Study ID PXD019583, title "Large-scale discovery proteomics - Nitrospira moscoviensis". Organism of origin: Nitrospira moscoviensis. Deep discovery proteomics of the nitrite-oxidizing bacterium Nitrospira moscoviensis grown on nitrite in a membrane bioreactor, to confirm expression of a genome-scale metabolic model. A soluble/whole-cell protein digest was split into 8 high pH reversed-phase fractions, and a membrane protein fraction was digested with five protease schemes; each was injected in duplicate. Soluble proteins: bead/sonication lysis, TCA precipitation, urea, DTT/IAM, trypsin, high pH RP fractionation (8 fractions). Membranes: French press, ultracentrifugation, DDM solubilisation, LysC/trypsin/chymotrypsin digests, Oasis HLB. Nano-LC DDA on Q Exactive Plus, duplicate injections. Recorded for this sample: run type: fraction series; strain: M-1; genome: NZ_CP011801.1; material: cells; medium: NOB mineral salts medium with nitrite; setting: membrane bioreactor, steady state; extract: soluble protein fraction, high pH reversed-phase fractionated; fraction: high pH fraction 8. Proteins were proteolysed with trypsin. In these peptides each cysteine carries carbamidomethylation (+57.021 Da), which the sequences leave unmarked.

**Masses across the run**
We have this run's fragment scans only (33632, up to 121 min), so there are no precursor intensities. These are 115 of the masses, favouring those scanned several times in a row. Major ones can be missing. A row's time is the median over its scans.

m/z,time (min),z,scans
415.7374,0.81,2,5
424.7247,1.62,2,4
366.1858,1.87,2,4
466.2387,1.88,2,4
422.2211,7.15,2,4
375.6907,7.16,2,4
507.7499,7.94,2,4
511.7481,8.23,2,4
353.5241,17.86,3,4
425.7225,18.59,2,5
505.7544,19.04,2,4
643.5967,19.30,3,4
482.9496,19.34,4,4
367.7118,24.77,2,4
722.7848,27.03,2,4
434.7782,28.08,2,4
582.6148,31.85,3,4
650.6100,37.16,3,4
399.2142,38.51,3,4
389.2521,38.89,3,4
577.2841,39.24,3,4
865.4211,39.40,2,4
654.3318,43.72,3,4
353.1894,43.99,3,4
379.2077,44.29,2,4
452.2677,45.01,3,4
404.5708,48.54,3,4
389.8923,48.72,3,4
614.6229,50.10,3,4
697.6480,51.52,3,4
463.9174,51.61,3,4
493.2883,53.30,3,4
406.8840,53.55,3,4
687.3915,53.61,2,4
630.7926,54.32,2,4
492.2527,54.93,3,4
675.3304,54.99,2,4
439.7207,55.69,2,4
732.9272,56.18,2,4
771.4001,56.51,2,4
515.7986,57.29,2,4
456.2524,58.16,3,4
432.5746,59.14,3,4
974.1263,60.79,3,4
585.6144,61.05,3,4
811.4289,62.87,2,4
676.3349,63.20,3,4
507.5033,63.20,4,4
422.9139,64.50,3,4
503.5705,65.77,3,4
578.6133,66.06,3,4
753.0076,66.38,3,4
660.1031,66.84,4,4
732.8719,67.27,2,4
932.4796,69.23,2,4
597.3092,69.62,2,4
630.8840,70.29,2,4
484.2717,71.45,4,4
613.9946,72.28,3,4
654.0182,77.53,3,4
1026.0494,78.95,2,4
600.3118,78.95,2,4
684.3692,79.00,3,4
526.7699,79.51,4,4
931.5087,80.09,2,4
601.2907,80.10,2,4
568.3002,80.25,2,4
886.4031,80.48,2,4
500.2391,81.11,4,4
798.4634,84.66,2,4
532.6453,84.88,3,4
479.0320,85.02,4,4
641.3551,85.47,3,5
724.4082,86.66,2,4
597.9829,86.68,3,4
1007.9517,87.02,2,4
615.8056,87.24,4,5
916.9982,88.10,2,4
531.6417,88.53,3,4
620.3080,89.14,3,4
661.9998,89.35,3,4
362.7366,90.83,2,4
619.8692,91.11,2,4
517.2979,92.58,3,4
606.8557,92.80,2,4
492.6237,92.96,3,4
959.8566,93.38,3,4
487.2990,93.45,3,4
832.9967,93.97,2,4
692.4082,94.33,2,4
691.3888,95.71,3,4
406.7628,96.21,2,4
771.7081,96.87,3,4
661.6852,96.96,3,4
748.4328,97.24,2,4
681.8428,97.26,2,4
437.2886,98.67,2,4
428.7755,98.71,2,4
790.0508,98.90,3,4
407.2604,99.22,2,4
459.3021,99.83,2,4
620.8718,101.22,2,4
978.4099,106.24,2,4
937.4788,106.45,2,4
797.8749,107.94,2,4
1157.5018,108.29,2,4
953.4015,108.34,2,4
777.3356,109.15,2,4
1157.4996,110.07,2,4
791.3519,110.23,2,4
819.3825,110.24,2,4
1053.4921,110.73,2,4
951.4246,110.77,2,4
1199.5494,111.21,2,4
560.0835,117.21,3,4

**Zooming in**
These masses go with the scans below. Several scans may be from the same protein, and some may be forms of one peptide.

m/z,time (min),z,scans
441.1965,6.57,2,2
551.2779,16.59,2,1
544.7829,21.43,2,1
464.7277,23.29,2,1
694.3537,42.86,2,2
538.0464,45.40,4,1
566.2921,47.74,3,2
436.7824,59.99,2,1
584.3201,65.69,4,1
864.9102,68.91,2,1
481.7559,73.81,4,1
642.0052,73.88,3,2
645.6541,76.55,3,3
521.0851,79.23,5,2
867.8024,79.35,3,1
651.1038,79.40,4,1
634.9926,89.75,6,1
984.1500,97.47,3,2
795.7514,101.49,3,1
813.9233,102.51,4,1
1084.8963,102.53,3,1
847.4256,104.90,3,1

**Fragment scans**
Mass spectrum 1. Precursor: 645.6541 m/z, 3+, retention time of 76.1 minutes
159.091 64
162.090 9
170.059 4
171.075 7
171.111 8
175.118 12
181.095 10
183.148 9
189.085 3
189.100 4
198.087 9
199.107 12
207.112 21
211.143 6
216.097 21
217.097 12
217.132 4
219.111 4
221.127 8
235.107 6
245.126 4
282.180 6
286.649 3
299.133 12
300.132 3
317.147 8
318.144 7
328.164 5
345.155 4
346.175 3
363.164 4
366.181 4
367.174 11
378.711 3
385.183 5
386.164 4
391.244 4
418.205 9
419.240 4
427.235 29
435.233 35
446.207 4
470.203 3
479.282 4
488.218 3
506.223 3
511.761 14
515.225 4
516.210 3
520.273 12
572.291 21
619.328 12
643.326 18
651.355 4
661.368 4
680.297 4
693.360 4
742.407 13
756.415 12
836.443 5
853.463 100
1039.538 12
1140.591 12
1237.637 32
Sequence: FSTNTFPTWPLAHPYR - firm
From: Glutamate synthase [NADPH] large chain (gltB, A0A0K2GHL8)
Peak assignments:
175.118: y1
435.233: y3
572.291: y4
286.649: y4++
643.326: y5
756.415: y6
378.711: y6++
853.463: y7
427.235: y7++
1039.538: y8
520.273: y8++
1140.591: y9
1237.637: y10
619.328: y10++
235.107: b2
418.205: y3-NH3
836.443: y7-NH3
511.761: y8-NH3++
217.097: b2-H2O
318.144: b3-H2O
680.297: b6-H2O
207.112: a2
171.075: int ST-H2O
171.111: int PT-CO
181.095: int PT-H2O
183.148: int PL-CO
189.085: int ST
198.087: int TN-H2O
199.107: int PT
211.143: int PL
216.097: int TN
217.132: int FP-CO
245.126: int FP
282.180: int PLA
299.133: int TNT-H2O
317.147: int TNT
328.164: int TFP-H2O
345.155: int NTF-H2O
346.175: int TFP
363.164: int NTF
367.174: int PTW-H2O
385.183: int PTW
419.240: int PLAH
159.091: imm(W)

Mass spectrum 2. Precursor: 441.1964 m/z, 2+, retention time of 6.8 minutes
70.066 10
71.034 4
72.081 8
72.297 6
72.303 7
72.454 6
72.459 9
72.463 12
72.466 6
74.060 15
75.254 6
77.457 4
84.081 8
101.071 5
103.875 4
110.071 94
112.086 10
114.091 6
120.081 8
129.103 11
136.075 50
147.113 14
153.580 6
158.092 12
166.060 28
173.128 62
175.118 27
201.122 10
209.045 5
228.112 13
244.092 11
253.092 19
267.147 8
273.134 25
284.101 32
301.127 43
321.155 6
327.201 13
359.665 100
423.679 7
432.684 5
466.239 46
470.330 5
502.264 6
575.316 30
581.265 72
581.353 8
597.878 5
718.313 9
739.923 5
Sequence: no peptide assigned

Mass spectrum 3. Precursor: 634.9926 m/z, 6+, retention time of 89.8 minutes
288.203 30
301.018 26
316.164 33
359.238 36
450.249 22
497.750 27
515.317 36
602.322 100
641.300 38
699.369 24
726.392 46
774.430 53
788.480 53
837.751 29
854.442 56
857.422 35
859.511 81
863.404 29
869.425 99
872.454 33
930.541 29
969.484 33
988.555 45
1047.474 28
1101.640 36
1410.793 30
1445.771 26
Sequence: EPPTITLFSVLPHTRPPWPVDAASAEHMETHALR at M+1 - tentative
From: Putative Universal stress protein (NITMOv2_3831, A0A0K2GGY3), if the peptide is right
Peak assignments:
288.203: y2
359.238: y3
726.392: y6
857.422: y7
497.750: y8++
641.300: y11++
869.425: y23+++

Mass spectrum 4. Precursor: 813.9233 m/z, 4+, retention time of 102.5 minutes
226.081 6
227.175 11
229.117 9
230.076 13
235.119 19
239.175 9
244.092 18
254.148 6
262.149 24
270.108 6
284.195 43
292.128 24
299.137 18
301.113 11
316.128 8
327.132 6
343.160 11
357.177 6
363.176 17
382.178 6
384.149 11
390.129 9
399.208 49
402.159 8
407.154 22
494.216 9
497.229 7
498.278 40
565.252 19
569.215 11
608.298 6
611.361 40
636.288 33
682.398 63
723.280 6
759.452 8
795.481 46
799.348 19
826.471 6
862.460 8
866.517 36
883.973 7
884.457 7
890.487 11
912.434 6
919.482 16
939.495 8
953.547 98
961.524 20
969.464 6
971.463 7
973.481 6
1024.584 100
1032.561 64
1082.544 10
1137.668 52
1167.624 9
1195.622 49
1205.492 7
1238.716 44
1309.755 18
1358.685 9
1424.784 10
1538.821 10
Sequence: GLLLPHQMAAYYQDLNDATLASALALVHSR - firm
From: Glutamate synthase [NADPH] large chain (gltB, A0A0K2GHL8)
Peak assignments:
262.149: y2
399.208: y3
498.278: y4
611.361: y5
682.398: y6
795.481: y7
866.517: y8
953.547: y9
1024.584: y10
1137.668: y11
1238.716: y12
1309.755: y13
1424.784: y14
1538.821: y15
883.973: y17++
284.195: b3
759.452: b7
890.487: b8
961.524: b9
1032.561: b10
1195.622: b11
1358.685: b12
382.178: y3-NH3
1167.624: a11
227.175: int LL
229.117: int DL
230.076: int ND
235.119: int PH
244.092: int QD
292.128: int YQ
299.137: int YY-CO
301.113: int NDA
327.132: int YY
343.160: int DLN
357.177: int QDL
363.176: int PHQ
402.159: int NDAT
407.154: int YQD
494.216: int PHQM
565.252: int PHQMA
636.288: int PHQMAA

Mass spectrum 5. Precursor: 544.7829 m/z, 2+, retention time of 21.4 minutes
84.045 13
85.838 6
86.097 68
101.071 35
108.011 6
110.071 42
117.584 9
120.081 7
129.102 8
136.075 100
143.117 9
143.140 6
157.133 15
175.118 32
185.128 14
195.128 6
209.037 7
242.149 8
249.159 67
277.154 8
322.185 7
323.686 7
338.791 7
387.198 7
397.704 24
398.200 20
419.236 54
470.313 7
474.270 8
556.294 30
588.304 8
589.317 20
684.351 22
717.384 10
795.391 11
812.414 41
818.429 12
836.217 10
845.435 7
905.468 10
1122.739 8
Sequence: YLQQHPFR - firm
From: Putative Universal stress protein (NITMOv2_3831, A0A0K2GGY3)
Peak assignments:
175.118: y1
322.185: y2
419.236: y3
556.294: y4
684.351: y5
812.414: y6
277.154: b2
795.391: y6-NH3
398.200: y6-NH3++
387.198: b3-H2O
249.159: a2
242.149: int LQ
84.045: imm(Q-NH3)
86.097: imm(L/I)
101.071: imm(Q)
110.071: imm(H)
120.081: imm(F)
136.075: imm(Y)

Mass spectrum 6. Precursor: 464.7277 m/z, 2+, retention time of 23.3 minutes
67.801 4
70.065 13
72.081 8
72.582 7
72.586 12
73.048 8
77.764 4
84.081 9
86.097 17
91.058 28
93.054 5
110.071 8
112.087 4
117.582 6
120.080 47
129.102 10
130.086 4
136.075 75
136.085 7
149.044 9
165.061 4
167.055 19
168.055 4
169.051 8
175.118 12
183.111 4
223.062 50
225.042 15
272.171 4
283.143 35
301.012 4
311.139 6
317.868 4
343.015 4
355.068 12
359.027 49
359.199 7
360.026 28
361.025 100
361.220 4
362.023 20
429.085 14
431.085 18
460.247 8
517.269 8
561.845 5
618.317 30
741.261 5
Sequence: YFTGTPSR - firm
From: Glutamate synthase [NADPH] large chain (gltB, A0A0K2GHL8)
Peak assignments:
175.118: y1
359.199: y3
460.247: y4
517.269: y5
618.317: y6
311.139: b2
283.143: a2
70.065: imm(P)
112.087: imm(R-NH3)
120.080: imm(F)
136.075: imm(Y)

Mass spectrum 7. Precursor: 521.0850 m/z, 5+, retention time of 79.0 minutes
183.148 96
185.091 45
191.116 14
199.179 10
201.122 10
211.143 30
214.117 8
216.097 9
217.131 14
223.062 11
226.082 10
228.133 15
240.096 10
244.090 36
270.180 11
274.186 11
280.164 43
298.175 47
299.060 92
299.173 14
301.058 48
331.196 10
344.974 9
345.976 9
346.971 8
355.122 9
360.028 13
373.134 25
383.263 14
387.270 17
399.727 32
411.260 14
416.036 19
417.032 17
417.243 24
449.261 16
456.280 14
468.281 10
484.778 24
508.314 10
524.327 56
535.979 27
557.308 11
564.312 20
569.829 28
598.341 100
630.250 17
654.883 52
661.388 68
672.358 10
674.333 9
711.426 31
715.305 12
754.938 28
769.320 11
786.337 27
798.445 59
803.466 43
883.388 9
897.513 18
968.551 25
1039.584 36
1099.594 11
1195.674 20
Sequence: GVNEEWAPIPSLLGVAAVHHHLVR - firm
From: Glutamate synthase [NADPH] large chain (gltB, A0A0K2GHL8)
Peak assignments:
274.186: y2
387.270: y3
524.327: y4
661.388: y5
331.196: y5++
798.445: y6
399.727: y6++
897.513: y7
449.261: y7++
968.551: y8
484.778: y8++
1039.584: y9
569.829: y10++
1195.674: y11
598.341: y11++
654.883: y12++
711.426: y13++
754.938: y14++
803.466: y15++
535.979: y15+++
715.305: b6
786.337: b7
883.388: b8
769.320: b7-NH3
183.148: int PI-CO
185.091: int PS
201.122: int SL
211.143: int PI
214.117: int VN
216.097: int NE-CO
226.082: int NE-H2O
228.133: int GVA
244.090: int NE
270.180: int LGV
280.164: int IPS-H2O
298.175: int IPS
355.122: int NEE-H2O
373.134: int NEE
383.263: int LLGV
411.260: int IPSL
468.281: int PSLLG
508.314: int PIPSL

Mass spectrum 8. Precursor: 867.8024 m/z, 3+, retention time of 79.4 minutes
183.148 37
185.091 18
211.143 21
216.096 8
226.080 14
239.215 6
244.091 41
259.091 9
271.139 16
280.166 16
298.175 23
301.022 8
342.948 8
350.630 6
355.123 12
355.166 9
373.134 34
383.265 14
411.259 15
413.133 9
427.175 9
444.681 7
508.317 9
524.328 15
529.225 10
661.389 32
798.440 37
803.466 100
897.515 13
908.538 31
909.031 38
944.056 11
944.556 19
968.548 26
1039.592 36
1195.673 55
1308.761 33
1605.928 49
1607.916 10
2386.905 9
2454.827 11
The same neutral mass as scan 7, at another charge and at about the same time. Recurring here: that scan's y4, y5, y6, y7, y8, y9, y11 and y15++.
Sequence: GVNEEWAPIPSLLGVAAVHHHLVR - firm
From: Glutamate synthase [NADPH] large chain (gltB, A0A0K2GHL8)
Peak assignments:
524.328: y4
661.389: y5
798.440: y6
897.515: y7
968.548: y8
1039.592: y9
1195.673: y11
1308.761: y12
1605.928: y15
803.466: y15++
908.538: y17++
944.056: y18++
271.139: b3
529.225: b5
183.148: int PI-CO
185.091: int PS
211.143: int PI
216.096: int NE-CO
226.080: int NE-H2O
244.091: int NE
259.091: int EE
280.166: int IPS-H2O
298.175: int IPS
355.123: int NEE-H2O
373.134: int NEE
383.265: int LLGV
411.259: int IPSL
909.031: y17++ 13C
944.556: y18++ 13C

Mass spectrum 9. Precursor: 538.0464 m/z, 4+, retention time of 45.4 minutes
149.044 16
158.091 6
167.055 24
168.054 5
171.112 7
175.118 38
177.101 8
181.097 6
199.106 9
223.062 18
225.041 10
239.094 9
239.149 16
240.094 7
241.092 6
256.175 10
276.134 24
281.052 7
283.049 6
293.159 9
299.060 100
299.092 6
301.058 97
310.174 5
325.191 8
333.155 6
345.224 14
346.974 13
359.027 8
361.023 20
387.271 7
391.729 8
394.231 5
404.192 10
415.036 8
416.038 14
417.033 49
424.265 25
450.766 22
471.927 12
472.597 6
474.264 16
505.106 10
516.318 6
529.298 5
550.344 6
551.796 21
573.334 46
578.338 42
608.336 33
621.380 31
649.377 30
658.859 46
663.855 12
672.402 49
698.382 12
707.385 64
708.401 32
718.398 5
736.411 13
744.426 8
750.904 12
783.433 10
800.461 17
Sequence: VRPAPGASPTLSDREVEVLR - firm
From: Putative Fimbriae Z protein (NITMOv2_3919, A0A0K2GHG9)
Peak assignments:
175.118: y1
387.271: y3
516.318: y4
744.426: y6
450.766: y7++
551.796: y9++
608.336: y10++
658.859: y11++
707.385: y12++
471.927: y12+++
750.904: y13++
256.175: b2
424.265: b4
578.338: b6
649.377: b7
325.191: b7++
736.411: b8
158.091: y1-NH3
698.382: y12-H2O++
239.149: b2-NH3
718.398: b8-H2O
550.344: a6
621.380: a7

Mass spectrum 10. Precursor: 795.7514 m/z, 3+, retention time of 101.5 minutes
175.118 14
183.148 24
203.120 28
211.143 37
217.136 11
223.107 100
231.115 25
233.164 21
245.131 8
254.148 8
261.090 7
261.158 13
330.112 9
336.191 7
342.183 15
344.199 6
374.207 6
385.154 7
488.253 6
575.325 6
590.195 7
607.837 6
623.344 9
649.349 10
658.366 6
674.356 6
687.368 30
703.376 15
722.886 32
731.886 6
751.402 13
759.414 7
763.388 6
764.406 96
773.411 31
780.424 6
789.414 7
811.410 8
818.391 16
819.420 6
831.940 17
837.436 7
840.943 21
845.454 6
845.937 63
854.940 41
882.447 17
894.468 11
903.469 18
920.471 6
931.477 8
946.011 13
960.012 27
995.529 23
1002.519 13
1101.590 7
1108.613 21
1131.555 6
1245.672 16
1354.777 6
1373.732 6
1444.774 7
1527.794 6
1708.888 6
Sequence: MVLGSVSHAILHQATYPLMIFG - firm
From: Putative Universal stress protein (NITMOv2_3831, A0A0K2GGY3)
Peak assignments:
223.107: y2
336.191: y3
231.115: b2
344.199: b3
488.253: b5
674.356: b7
811.410: b8
882.447: b9
995.529: b10
1108.613: b11
1245.672: b12
623.344: b12++
1373.732: b13
687.368: b13++
1444.774: b14
722.886: b14++
773.411: b15++
1708.888: b16
854.940: b16++
903.469: b17++
960.012: b18++
1527.794: b15-H2O
764.406: b15-H2O++
845.937: b16-H2O++
894.468: b17-H2O++
203.120: a2
183.148: int PL-CO
211.143: int PL
217.136: int LM-CO
233.164: int IF-CO
245.131: int LM
261.158: int IF
342.183: int PLM
374.207: int YPL

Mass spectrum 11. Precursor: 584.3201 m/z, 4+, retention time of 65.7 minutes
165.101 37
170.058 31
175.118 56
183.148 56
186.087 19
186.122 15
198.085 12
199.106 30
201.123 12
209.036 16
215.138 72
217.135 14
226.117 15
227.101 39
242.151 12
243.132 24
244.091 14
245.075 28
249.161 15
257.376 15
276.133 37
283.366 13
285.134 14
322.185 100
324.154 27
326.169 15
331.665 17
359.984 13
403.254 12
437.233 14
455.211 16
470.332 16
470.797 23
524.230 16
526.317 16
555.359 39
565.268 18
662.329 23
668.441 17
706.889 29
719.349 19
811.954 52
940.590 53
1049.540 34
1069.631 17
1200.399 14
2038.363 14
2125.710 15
Sequence: FQPEPIPLDEVEPAKEIVKR - good
From: Glutamate synthase [NADPH] large chain (gltB, A0A0K2GHL8)
Peak assignments:
175.118: y1
940.590: y8
470.797: y8++
1069.631: y9
706.889: y12++
811.954: y14++
276.133: b2
526.317: y9-H2O++
324.154: int PEP
326.169: int PLD
455.211: int PLDE

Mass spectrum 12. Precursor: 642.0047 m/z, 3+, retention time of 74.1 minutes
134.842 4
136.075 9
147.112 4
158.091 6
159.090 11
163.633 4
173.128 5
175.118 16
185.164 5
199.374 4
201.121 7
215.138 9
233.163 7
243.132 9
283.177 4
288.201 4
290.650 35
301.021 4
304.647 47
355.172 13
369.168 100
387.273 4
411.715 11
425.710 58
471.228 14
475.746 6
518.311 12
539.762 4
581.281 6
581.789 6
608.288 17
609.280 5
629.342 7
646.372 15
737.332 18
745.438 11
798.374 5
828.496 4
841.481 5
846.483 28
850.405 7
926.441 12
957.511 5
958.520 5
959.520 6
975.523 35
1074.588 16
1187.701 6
Sequence: NREAHELVETVQMVLR - firm
From: Putative Fimbriae Z protein (NITMOv2_3919, A0A0K2GHG9)
Peak assignments:
175.118: y1
288.201: y2
387.273: y3
518.311: y4
646.372: y5
745.438: y6
846.483: y7
975.523: y8
1074.588: y9
1187.701: y10
471.228: b4
608.288: b5
304.647: b5++
737.332: b6
369.168: b6++
850.405: b7
425.710: b7++
539.762: b9++
158.091: y1-NH3
629.342: y5-NH3
957.511: y8-H2O
581.281: b10-H2O++
173.128: int TV-CO
201.121: int TV
215.138: int EL-CO
243.132: int EL
958.520: y8-H2O 13C
959.520: y8-H2O 13C2

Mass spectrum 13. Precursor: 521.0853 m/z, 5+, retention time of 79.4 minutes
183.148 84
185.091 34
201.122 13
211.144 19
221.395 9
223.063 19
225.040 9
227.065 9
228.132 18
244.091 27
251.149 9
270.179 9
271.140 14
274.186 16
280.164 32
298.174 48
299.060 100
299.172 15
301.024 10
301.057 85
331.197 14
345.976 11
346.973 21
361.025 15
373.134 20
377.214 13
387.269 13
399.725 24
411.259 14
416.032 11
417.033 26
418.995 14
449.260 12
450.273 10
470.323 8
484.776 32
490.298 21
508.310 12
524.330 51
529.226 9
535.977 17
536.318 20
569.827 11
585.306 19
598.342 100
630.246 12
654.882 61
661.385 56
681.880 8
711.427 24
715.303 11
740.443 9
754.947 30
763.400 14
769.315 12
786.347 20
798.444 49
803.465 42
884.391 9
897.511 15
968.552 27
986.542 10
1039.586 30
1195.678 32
Same precursor as scan 7 and at about the same time. Shared peaks include scan 7's y10++, y11, y11++, y12++, y13++, y14++, y15++ and y15+++.
Sequence: GVNEEWAPIPSLLGVAAVHHHLVR - firm
From: Glutamate synthase [NADPH] large chain (gltB, A0A0K2GHL8)
Peak assignments:
274.186: y2
387.269: y3
524.330: y4
661.385: y5
331.197: y5++
798.444: y6
399.725: y6++
897.511: y7
449.260: y7++
968.552: y8
484.776: y8++
1039.586: y9
569.827: y10++
1195.678: y11
598.342: y11++
654.882: y12++
711.427: y13++
754.947: y14++
803.465: y15++
535.977: y15+++
271.140: b3
529.226: b5
715.303: b6
786.347: b7
769.315: b7-NH3
183.148: int PI-CO
185.091: int PS
201.122: int SL
211.144: int PI
228.132: int GVA
244.091: int NE
251.149: int HL
270.179: int LGV
280.164: int IPS-H2O
298.174: int IPS
299.172: int GVAA
373.134: int NEE
411.259: int IPSL
508.310: int PIPSL

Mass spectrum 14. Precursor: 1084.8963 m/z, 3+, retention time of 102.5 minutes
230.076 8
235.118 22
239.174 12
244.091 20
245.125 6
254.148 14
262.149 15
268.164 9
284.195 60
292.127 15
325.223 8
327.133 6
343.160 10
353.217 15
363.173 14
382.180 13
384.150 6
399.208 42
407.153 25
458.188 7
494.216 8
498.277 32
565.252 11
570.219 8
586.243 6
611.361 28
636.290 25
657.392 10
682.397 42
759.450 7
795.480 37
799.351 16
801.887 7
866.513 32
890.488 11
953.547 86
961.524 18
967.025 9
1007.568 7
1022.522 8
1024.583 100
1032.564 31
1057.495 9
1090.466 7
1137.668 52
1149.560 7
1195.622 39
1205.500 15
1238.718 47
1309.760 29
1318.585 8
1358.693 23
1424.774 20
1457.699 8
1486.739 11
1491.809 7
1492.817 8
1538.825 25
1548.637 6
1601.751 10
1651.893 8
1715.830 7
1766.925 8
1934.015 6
The same neutral mass as scan 4, in a different charge state and at about the same time. The peaks in common include scan 4's y8, y9, y10, y11, y12, y13, y14 and y15.
Sequence: GLLLPHQMAAYYQDLNDATLASALALVHSR - firm
From: Glutamate synthase [NADPH] large chain (gltB, A0A0K2GHL8)
Peak assignments:
262.149: y2
399.208: y3
498.277: y4
611.361: y5
682.397: y6
795.480: y7
866.513: y8
953.547: y9
1024.583: y10
1137.668: y11
1238.718: y12
1309.760: y13
1424.774: y14
1538.825: y15
1651.893: y16
1766.925: y17
284.195: b3
759.450: b7
890.488: b8
961.524: b9
1032.564: b10
1195.622: b11
1358.693: b12
1486.739: b13
1601.751: b14
245.125: y2-NH3
382.180: y3-NH3
1007.568: y10-NH3
230.076: int ND
235.118: int PH
244.091: int QD
292.127: int YQ
327.133: int YY
343.160: int DLN
363.173: int PHQ
407.153: int YQD
458.188: int DLND
494.216: int PHQM
565.252: int PHQMA
570.219: int YYQD
636.290: int PHQMAA

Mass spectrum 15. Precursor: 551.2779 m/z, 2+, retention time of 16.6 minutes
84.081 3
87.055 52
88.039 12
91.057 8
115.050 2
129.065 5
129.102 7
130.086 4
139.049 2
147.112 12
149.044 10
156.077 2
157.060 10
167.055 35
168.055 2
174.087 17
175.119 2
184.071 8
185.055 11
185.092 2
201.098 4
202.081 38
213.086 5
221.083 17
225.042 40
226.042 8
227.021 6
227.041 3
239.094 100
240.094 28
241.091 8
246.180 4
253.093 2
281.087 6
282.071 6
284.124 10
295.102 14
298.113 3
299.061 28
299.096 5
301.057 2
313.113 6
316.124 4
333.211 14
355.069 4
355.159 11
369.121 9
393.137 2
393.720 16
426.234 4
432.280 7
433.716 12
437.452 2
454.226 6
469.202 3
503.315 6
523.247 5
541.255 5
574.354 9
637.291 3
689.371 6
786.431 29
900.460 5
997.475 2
Sequence: NSNPDAAVSVK - firm
From: Glutamate synthase [NADPH] large chain (gltB, A0A0K2GHL8)
Peak assignments:
147.112: y1
246.180: y2
333.211: y3
432.280: y4
503.315: y5
574.354: y6
786.431: y8
393.720: y8++
202.081: b2
316.124: b3
129.102: y1-H2O
130.086: y1-NH3
184.071: b2-H2O
185.055: b2-NH3
298.113: b3-H2O
299.096: b3-NH3
87.055: a1
174.087: a2
284.124: int PDA
355.159: int PDAA
454.226: int PDAAV
541.255: int PDAAVS
84.081: imm(K-NH3)
88.039: imm(D)

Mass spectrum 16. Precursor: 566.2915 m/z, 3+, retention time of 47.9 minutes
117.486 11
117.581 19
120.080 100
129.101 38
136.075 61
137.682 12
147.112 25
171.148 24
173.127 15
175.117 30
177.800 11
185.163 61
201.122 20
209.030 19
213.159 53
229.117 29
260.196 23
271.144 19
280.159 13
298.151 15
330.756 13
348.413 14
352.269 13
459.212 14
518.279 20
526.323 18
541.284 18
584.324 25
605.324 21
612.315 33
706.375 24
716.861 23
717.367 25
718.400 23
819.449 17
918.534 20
Sequence: QRQQAFGYTVEELK - good
From: Glutamate synthase [NADPH] large chain (gltB, A0A0K2GHL8)
Peak assignments:
147.112: y1
260.196: y2
518.279: y4
718.400: y6
541.284: b4
271.144: b4++
612.315: b5
129.101: y1-H2O
298.151: b5-NH3++
584.324: a5
120.080: imm(F)
136.075: imm(Y)

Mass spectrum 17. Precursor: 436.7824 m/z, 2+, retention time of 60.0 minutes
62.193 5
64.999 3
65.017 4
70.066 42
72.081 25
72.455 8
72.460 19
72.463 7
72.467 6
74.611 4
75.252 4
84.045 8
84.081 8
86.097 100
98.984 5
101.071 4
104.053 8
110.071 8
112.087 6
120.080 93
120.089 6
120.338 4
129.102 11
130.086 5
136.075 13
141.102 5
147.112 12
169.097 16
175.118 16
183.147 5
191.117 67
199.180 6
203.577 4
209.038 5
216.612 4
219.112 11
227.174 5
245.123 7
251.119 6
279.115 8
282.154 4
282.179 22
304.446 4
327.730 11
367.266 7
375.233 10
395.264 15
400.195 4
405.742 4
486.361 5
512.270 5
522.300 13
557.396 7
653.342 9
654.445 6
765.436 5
Sequence: AFPAILIK - good
From: Putative Fimbriae Z protein (NITMOv2_3919, A0A0K2GHG9)
Peak assignments:
147.112: y1
486.361: y4
557.396: y5
654.445: y6
327.730: y6++
219.112: b2
129.102: y1-H2O
130.086: y1-NH3
191.117: a2
141.102: int PA-CO
169.097: int PA
199.180: int IL-CO
227.174: int IL
282.179: int PAI
395.264: int PAIL
70.066: imm(P)
84.081: imm(K-NH3)
86.097: imm(L/I)
120.080: imm(F)

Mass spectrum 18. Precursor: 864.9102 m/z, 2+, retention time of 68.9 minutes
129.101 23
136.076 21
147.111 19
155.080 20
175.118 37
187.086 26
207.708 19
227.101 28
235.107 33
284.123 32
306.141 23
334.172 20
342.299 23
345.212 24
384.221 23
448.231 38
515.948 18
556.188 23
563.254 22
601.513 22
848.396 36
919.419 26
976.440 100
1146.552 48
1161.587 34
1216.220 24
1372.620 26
Sequence: VAEGPEGLGAAVDDLCR - good
From: Glutamate synthase [NADPH] large chain (gltB, A0A0K2GHL8)
Peak assignments:
175.118: y1
448.231: y3
563.254: y4
848.396: y7
919.419: y8
976.440: y9
1146.552: y11
284.123: int EGP

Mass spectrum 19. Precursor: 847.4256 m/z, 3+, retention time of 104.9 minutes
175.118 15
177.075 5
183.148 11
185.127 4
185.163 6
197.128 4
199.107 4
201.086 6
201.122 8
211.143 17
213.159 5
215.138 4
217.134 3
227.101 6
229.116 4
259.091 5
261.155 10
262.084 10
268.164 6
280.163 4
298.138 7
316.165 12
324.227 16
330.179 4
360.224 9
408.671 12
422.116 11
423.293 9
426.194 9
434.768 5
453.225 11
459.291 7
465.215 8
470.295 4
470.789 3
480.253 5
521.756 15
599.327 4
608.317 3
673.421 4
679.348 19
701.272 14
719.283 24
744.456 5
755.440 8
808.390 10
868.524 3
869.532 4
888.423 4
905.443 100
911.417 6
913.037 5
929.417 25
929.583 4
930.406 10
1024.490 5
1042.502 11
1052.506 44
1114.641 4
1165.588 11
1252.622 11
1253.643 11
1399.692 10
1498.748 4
Sequence: TCCPSIPIIVFSLFPEAQYAAR - firm
From: Putative Fimbriae Z protein (NITMOv2_3919, A0A0K2GHG9)
Peak assignments:
175.118: y1
480.253: y4
608.317: y5
679.348: y6
808.390: y7
905.443: y8
453.225: y8++
1052.506: y9
1165.588: y10
1252.622: y11
1399.692: y12
1498.748: y13
262.084: b2
422.116: b3
719.283: b6
929.417: b8
1042.502: b9
888.423: y8-NH3
701.272: b6-H2O
1024.490: b9-H2O
183.148: int IP-CO
185.163: int IV-CO
199.107: int PE-CO
201.086: int EA
201.122: int SI
211.143: int IP
213.159: int IV
227.101: int PE
298.138: int PEA
324.227: int IPI
360.224: int IVF
423.293: int PIIV
426.194: int PEAQ

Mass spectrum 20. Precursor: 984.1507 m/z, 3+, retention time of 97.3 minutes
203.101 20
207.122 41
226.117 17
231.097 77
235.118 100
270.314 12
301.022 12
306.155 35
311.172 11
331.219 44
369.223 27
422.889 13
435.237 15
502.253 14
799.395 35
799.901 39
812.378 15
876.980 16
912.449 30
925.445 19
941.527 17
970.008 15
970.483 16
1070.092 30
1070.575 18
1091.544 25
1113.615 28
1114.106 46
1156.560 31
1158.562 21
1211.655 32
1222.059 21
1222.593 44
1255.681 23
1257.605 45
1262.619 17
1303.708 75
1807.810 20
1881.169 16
Sequence: SLPHAMMMLIPEPWVANPQMDLDRR at M+2 - good
From: Glutamate synthase [NADPH] large chain (gltB, A0A0K2GHL8)
Peak assignments:
331.219: y2
799.395: y13++
912.449: y15++
1156.560: y19++
1257.605: y21++
435.237: b4
1222.593: b11
306.155: int PHA
799.901: y13++ 13C

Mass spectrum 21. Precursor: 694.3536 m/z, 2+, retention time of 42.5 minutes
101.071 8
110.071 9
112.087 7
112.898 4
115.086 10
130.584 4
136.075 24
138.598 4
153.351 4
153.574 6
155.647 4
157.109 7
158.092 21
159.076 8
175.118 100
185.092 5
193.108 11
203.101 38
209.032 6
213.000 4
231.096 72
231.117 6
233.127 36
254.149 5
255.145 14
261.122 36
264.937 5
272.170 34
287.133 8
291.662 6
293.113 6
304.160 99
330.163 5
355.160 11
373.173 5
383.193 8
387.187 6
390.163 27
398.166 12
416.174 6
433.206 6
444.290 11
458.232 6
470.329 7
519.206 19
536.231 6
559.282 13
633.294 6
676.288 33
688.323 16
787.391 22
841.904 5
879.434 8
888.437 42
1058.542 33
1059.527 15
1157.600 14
Sequence: TEVGLTVETGEPR - firm
From: Glutamate synthase [NADPH] large chain (gltB, A0A0K2GHL8)
Peak assignments:
175.118: y1
272.170: y2
458.232: y4
559.282: y5
688.323: y6
787.391: y7
888.437: y8
1058.542: y10
1157.600: y11
231.096: b2
330.163: b3
387.187: b4
157.109: y1-H2O
158.092: y1-NH3
255.145: y2-NH3
203.101: a2
159.076: int TG
112.087: imm(R-NH3)

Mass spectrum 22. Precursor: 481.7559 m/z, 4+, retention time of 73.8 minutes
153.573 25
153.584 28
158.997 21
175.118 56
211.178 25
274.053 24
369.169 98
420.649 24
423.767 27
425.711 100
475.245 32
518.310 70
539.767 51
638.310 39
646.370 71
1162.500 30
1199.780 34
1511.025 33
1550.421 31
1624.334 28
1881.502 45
The same neutral mass as scan 12, in a different charge state and at about the same time. The peaks in common include that scan's b6++, b7++, b9++, y1, y4 and y5.
Sequence: NREAHELVETVQMVLR - good
From: Putative Fimbriae Z protein (NITMOv2_3919, A0A0K2GHG9)
Peak assignments:
175.118: y1
518.310: y4
646.370: y5
369.169: b6++
425.711: b7++
475.245: b8++
539.767: b9++

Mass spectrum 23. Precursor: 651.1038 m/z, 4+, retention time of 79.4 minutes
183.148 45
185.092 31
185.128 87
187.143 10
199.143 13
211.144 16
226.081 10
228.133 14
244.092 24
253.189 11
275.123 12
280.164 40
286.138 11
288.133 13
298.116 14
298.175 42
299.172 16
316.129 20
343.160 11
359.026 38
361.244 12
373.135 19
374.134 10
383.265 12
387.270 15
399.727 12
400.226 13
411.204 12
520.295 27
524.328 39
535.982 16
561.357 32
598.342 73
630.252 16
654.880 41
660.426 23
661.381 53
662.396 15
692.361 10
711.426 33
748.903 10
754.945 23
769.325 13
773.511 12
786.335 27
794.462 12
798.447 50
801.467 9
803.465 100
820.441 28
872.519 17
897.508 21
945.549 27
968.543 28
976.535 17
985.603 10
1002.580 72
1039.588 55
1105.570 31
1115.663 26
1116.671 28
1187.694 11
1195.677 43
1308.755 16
Same neutral mass as scan 8, in a different charge state and at about the same time. Shared peaks include scan 8's y5, y6, y7, y8, y9, y11, y12 and y15++.
Sequence: GVNEEWAPIPSLLGVAAVHHHLVR - firm
From: Glutamate synthase [NADPH] large chain (gltB, A0A0K2GHL8)
Peak assignments:
387.270: y3
524.328: y4
661.381: y5
798.447: y6
399.727: y6++
897.508: y7
968.543: y8
1039.588: y9
520.295: y9++
1195.677: y11
598.342: y11++
1308.755: y12
654.880: y12++
711.426: y13++
754.945: y14++
803.465: y15++
535.982: y15+++
786.335: b7
794.462: y15-H2O++
769.325: b7-NH3
183.148: int PI-CO
185.092: int PS
211.144: int PI
226.081: int NE-H2O
228.133: int GVA
244.092: int NE
275.123: int HH
280.164: int IPS-H2O
288.133: int EW-CO
298.116: int EW-H2O
298.175: int IPS
299.172: int GVAA
316.129: int EW
343.160: int VNE
373.135: int NEE
383.265: int LLGV
400.226: y6++ 13C

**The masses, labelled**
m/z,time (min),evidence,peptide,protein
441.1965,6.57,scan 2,not assigned,-
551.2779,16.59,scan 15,NSNPDAAVSVK,gltB
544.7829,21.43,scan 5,YLQQHPFR,Putative Universal stress protein (A0A0K2GGY3)
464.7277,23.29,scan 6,YFTGTPSR,gltB
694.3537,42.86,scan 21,TEVGLTVETGEPR,gltB
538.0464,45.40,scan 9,VRPAPGASPTLSDREVEVLR,Putative Fimbriae Z protein (A0A0K2GHG9)
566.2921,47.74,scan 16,QRQQAFGYTVEELK,gltB
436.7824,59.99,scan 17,AFPAILIK,Putative Fimbriae Z protein (A0A0K2GHG9)
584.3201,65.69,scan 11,FQPEPIPLDEVEPAKEIVKR,gltB
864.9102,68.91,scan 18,VAEGPEGLGAAVDDLCR,gltB
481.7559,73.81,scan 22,NREAHELVETVQMVLR,Putative Fimbriae Z protein (A0A0K2GHG9)
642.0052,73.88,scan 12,NREAHELVETVQMVLR,Putative Fimbriae Z protein (A0A0K2GHG9)
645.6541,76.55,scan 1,FSTNTFPTWPLAHPYR,gltB
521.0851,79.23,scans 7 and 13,GVNEEWAPIPSLLGVAAVHHHLVR,gltB
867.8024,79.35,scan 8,GVNEEWAPIPSLLGVAAVHHHLVR,gltB
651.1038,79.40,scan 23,GVNEEWAPIPSLLGVAAVHHHLVR,gltB
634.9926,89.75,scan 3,EPPTITLFSVLPHTRPPWPVDAASAEHMETHALR at M+1 (uncertain),"Putative Universal stress protein (A0A0K2GGY3), if the peptide is right"
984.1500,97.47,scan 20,SLPHAMMMLIPEPWVANPQMDLDRR at M+2,gltB
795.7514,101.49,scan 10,MVLGSVSHAILHQATYPLMIFG,Putative Universal stress protein (A0A0K2GGY3)
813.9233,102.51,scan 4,GLLLPHQMAAYYQDLNDATLASALALVHSR,gltB
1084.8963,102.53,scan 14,GLLLPHQMAAYYQDLNDATLASALALVHSR,gltB
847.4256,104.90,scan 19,TCCPSIPIIVFSLFPEAQYAAR,Putative Fimbriae Z protein (A0A0K2GHG9)

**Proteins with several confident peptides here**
- Scans 1, 4, 6, 7, 8, 11, 13, 14, 15, 16, 18, 20, 21 and 23: 10 peptides of Glutamate synthase [NADPH] large chain (gltB, A0A0K2GHL8). These scans cover residues 205-250, 314-338, 470-483, 598-614, 633-656, 661-673, 762-769, 860-879 and 1016-1026 of its 1506 residues.
- Scans 5 and 10: 2 peptides of Putative Universal stress protein (NITMOv2_3831, A0A0K2GGY3). These scans cover residues 167-174 and 266-287 of its 287 residues. Scan 3 may belong here too.
- Scans 9, 12, 17, 19 and 22: 4 peptides of Putative Fimbriae Z protein (NITMOv2_3919, A0A0K2GHG9). These scans cover residues 24-31, 71-92, 105-120 and 124-143 of its 195 residues.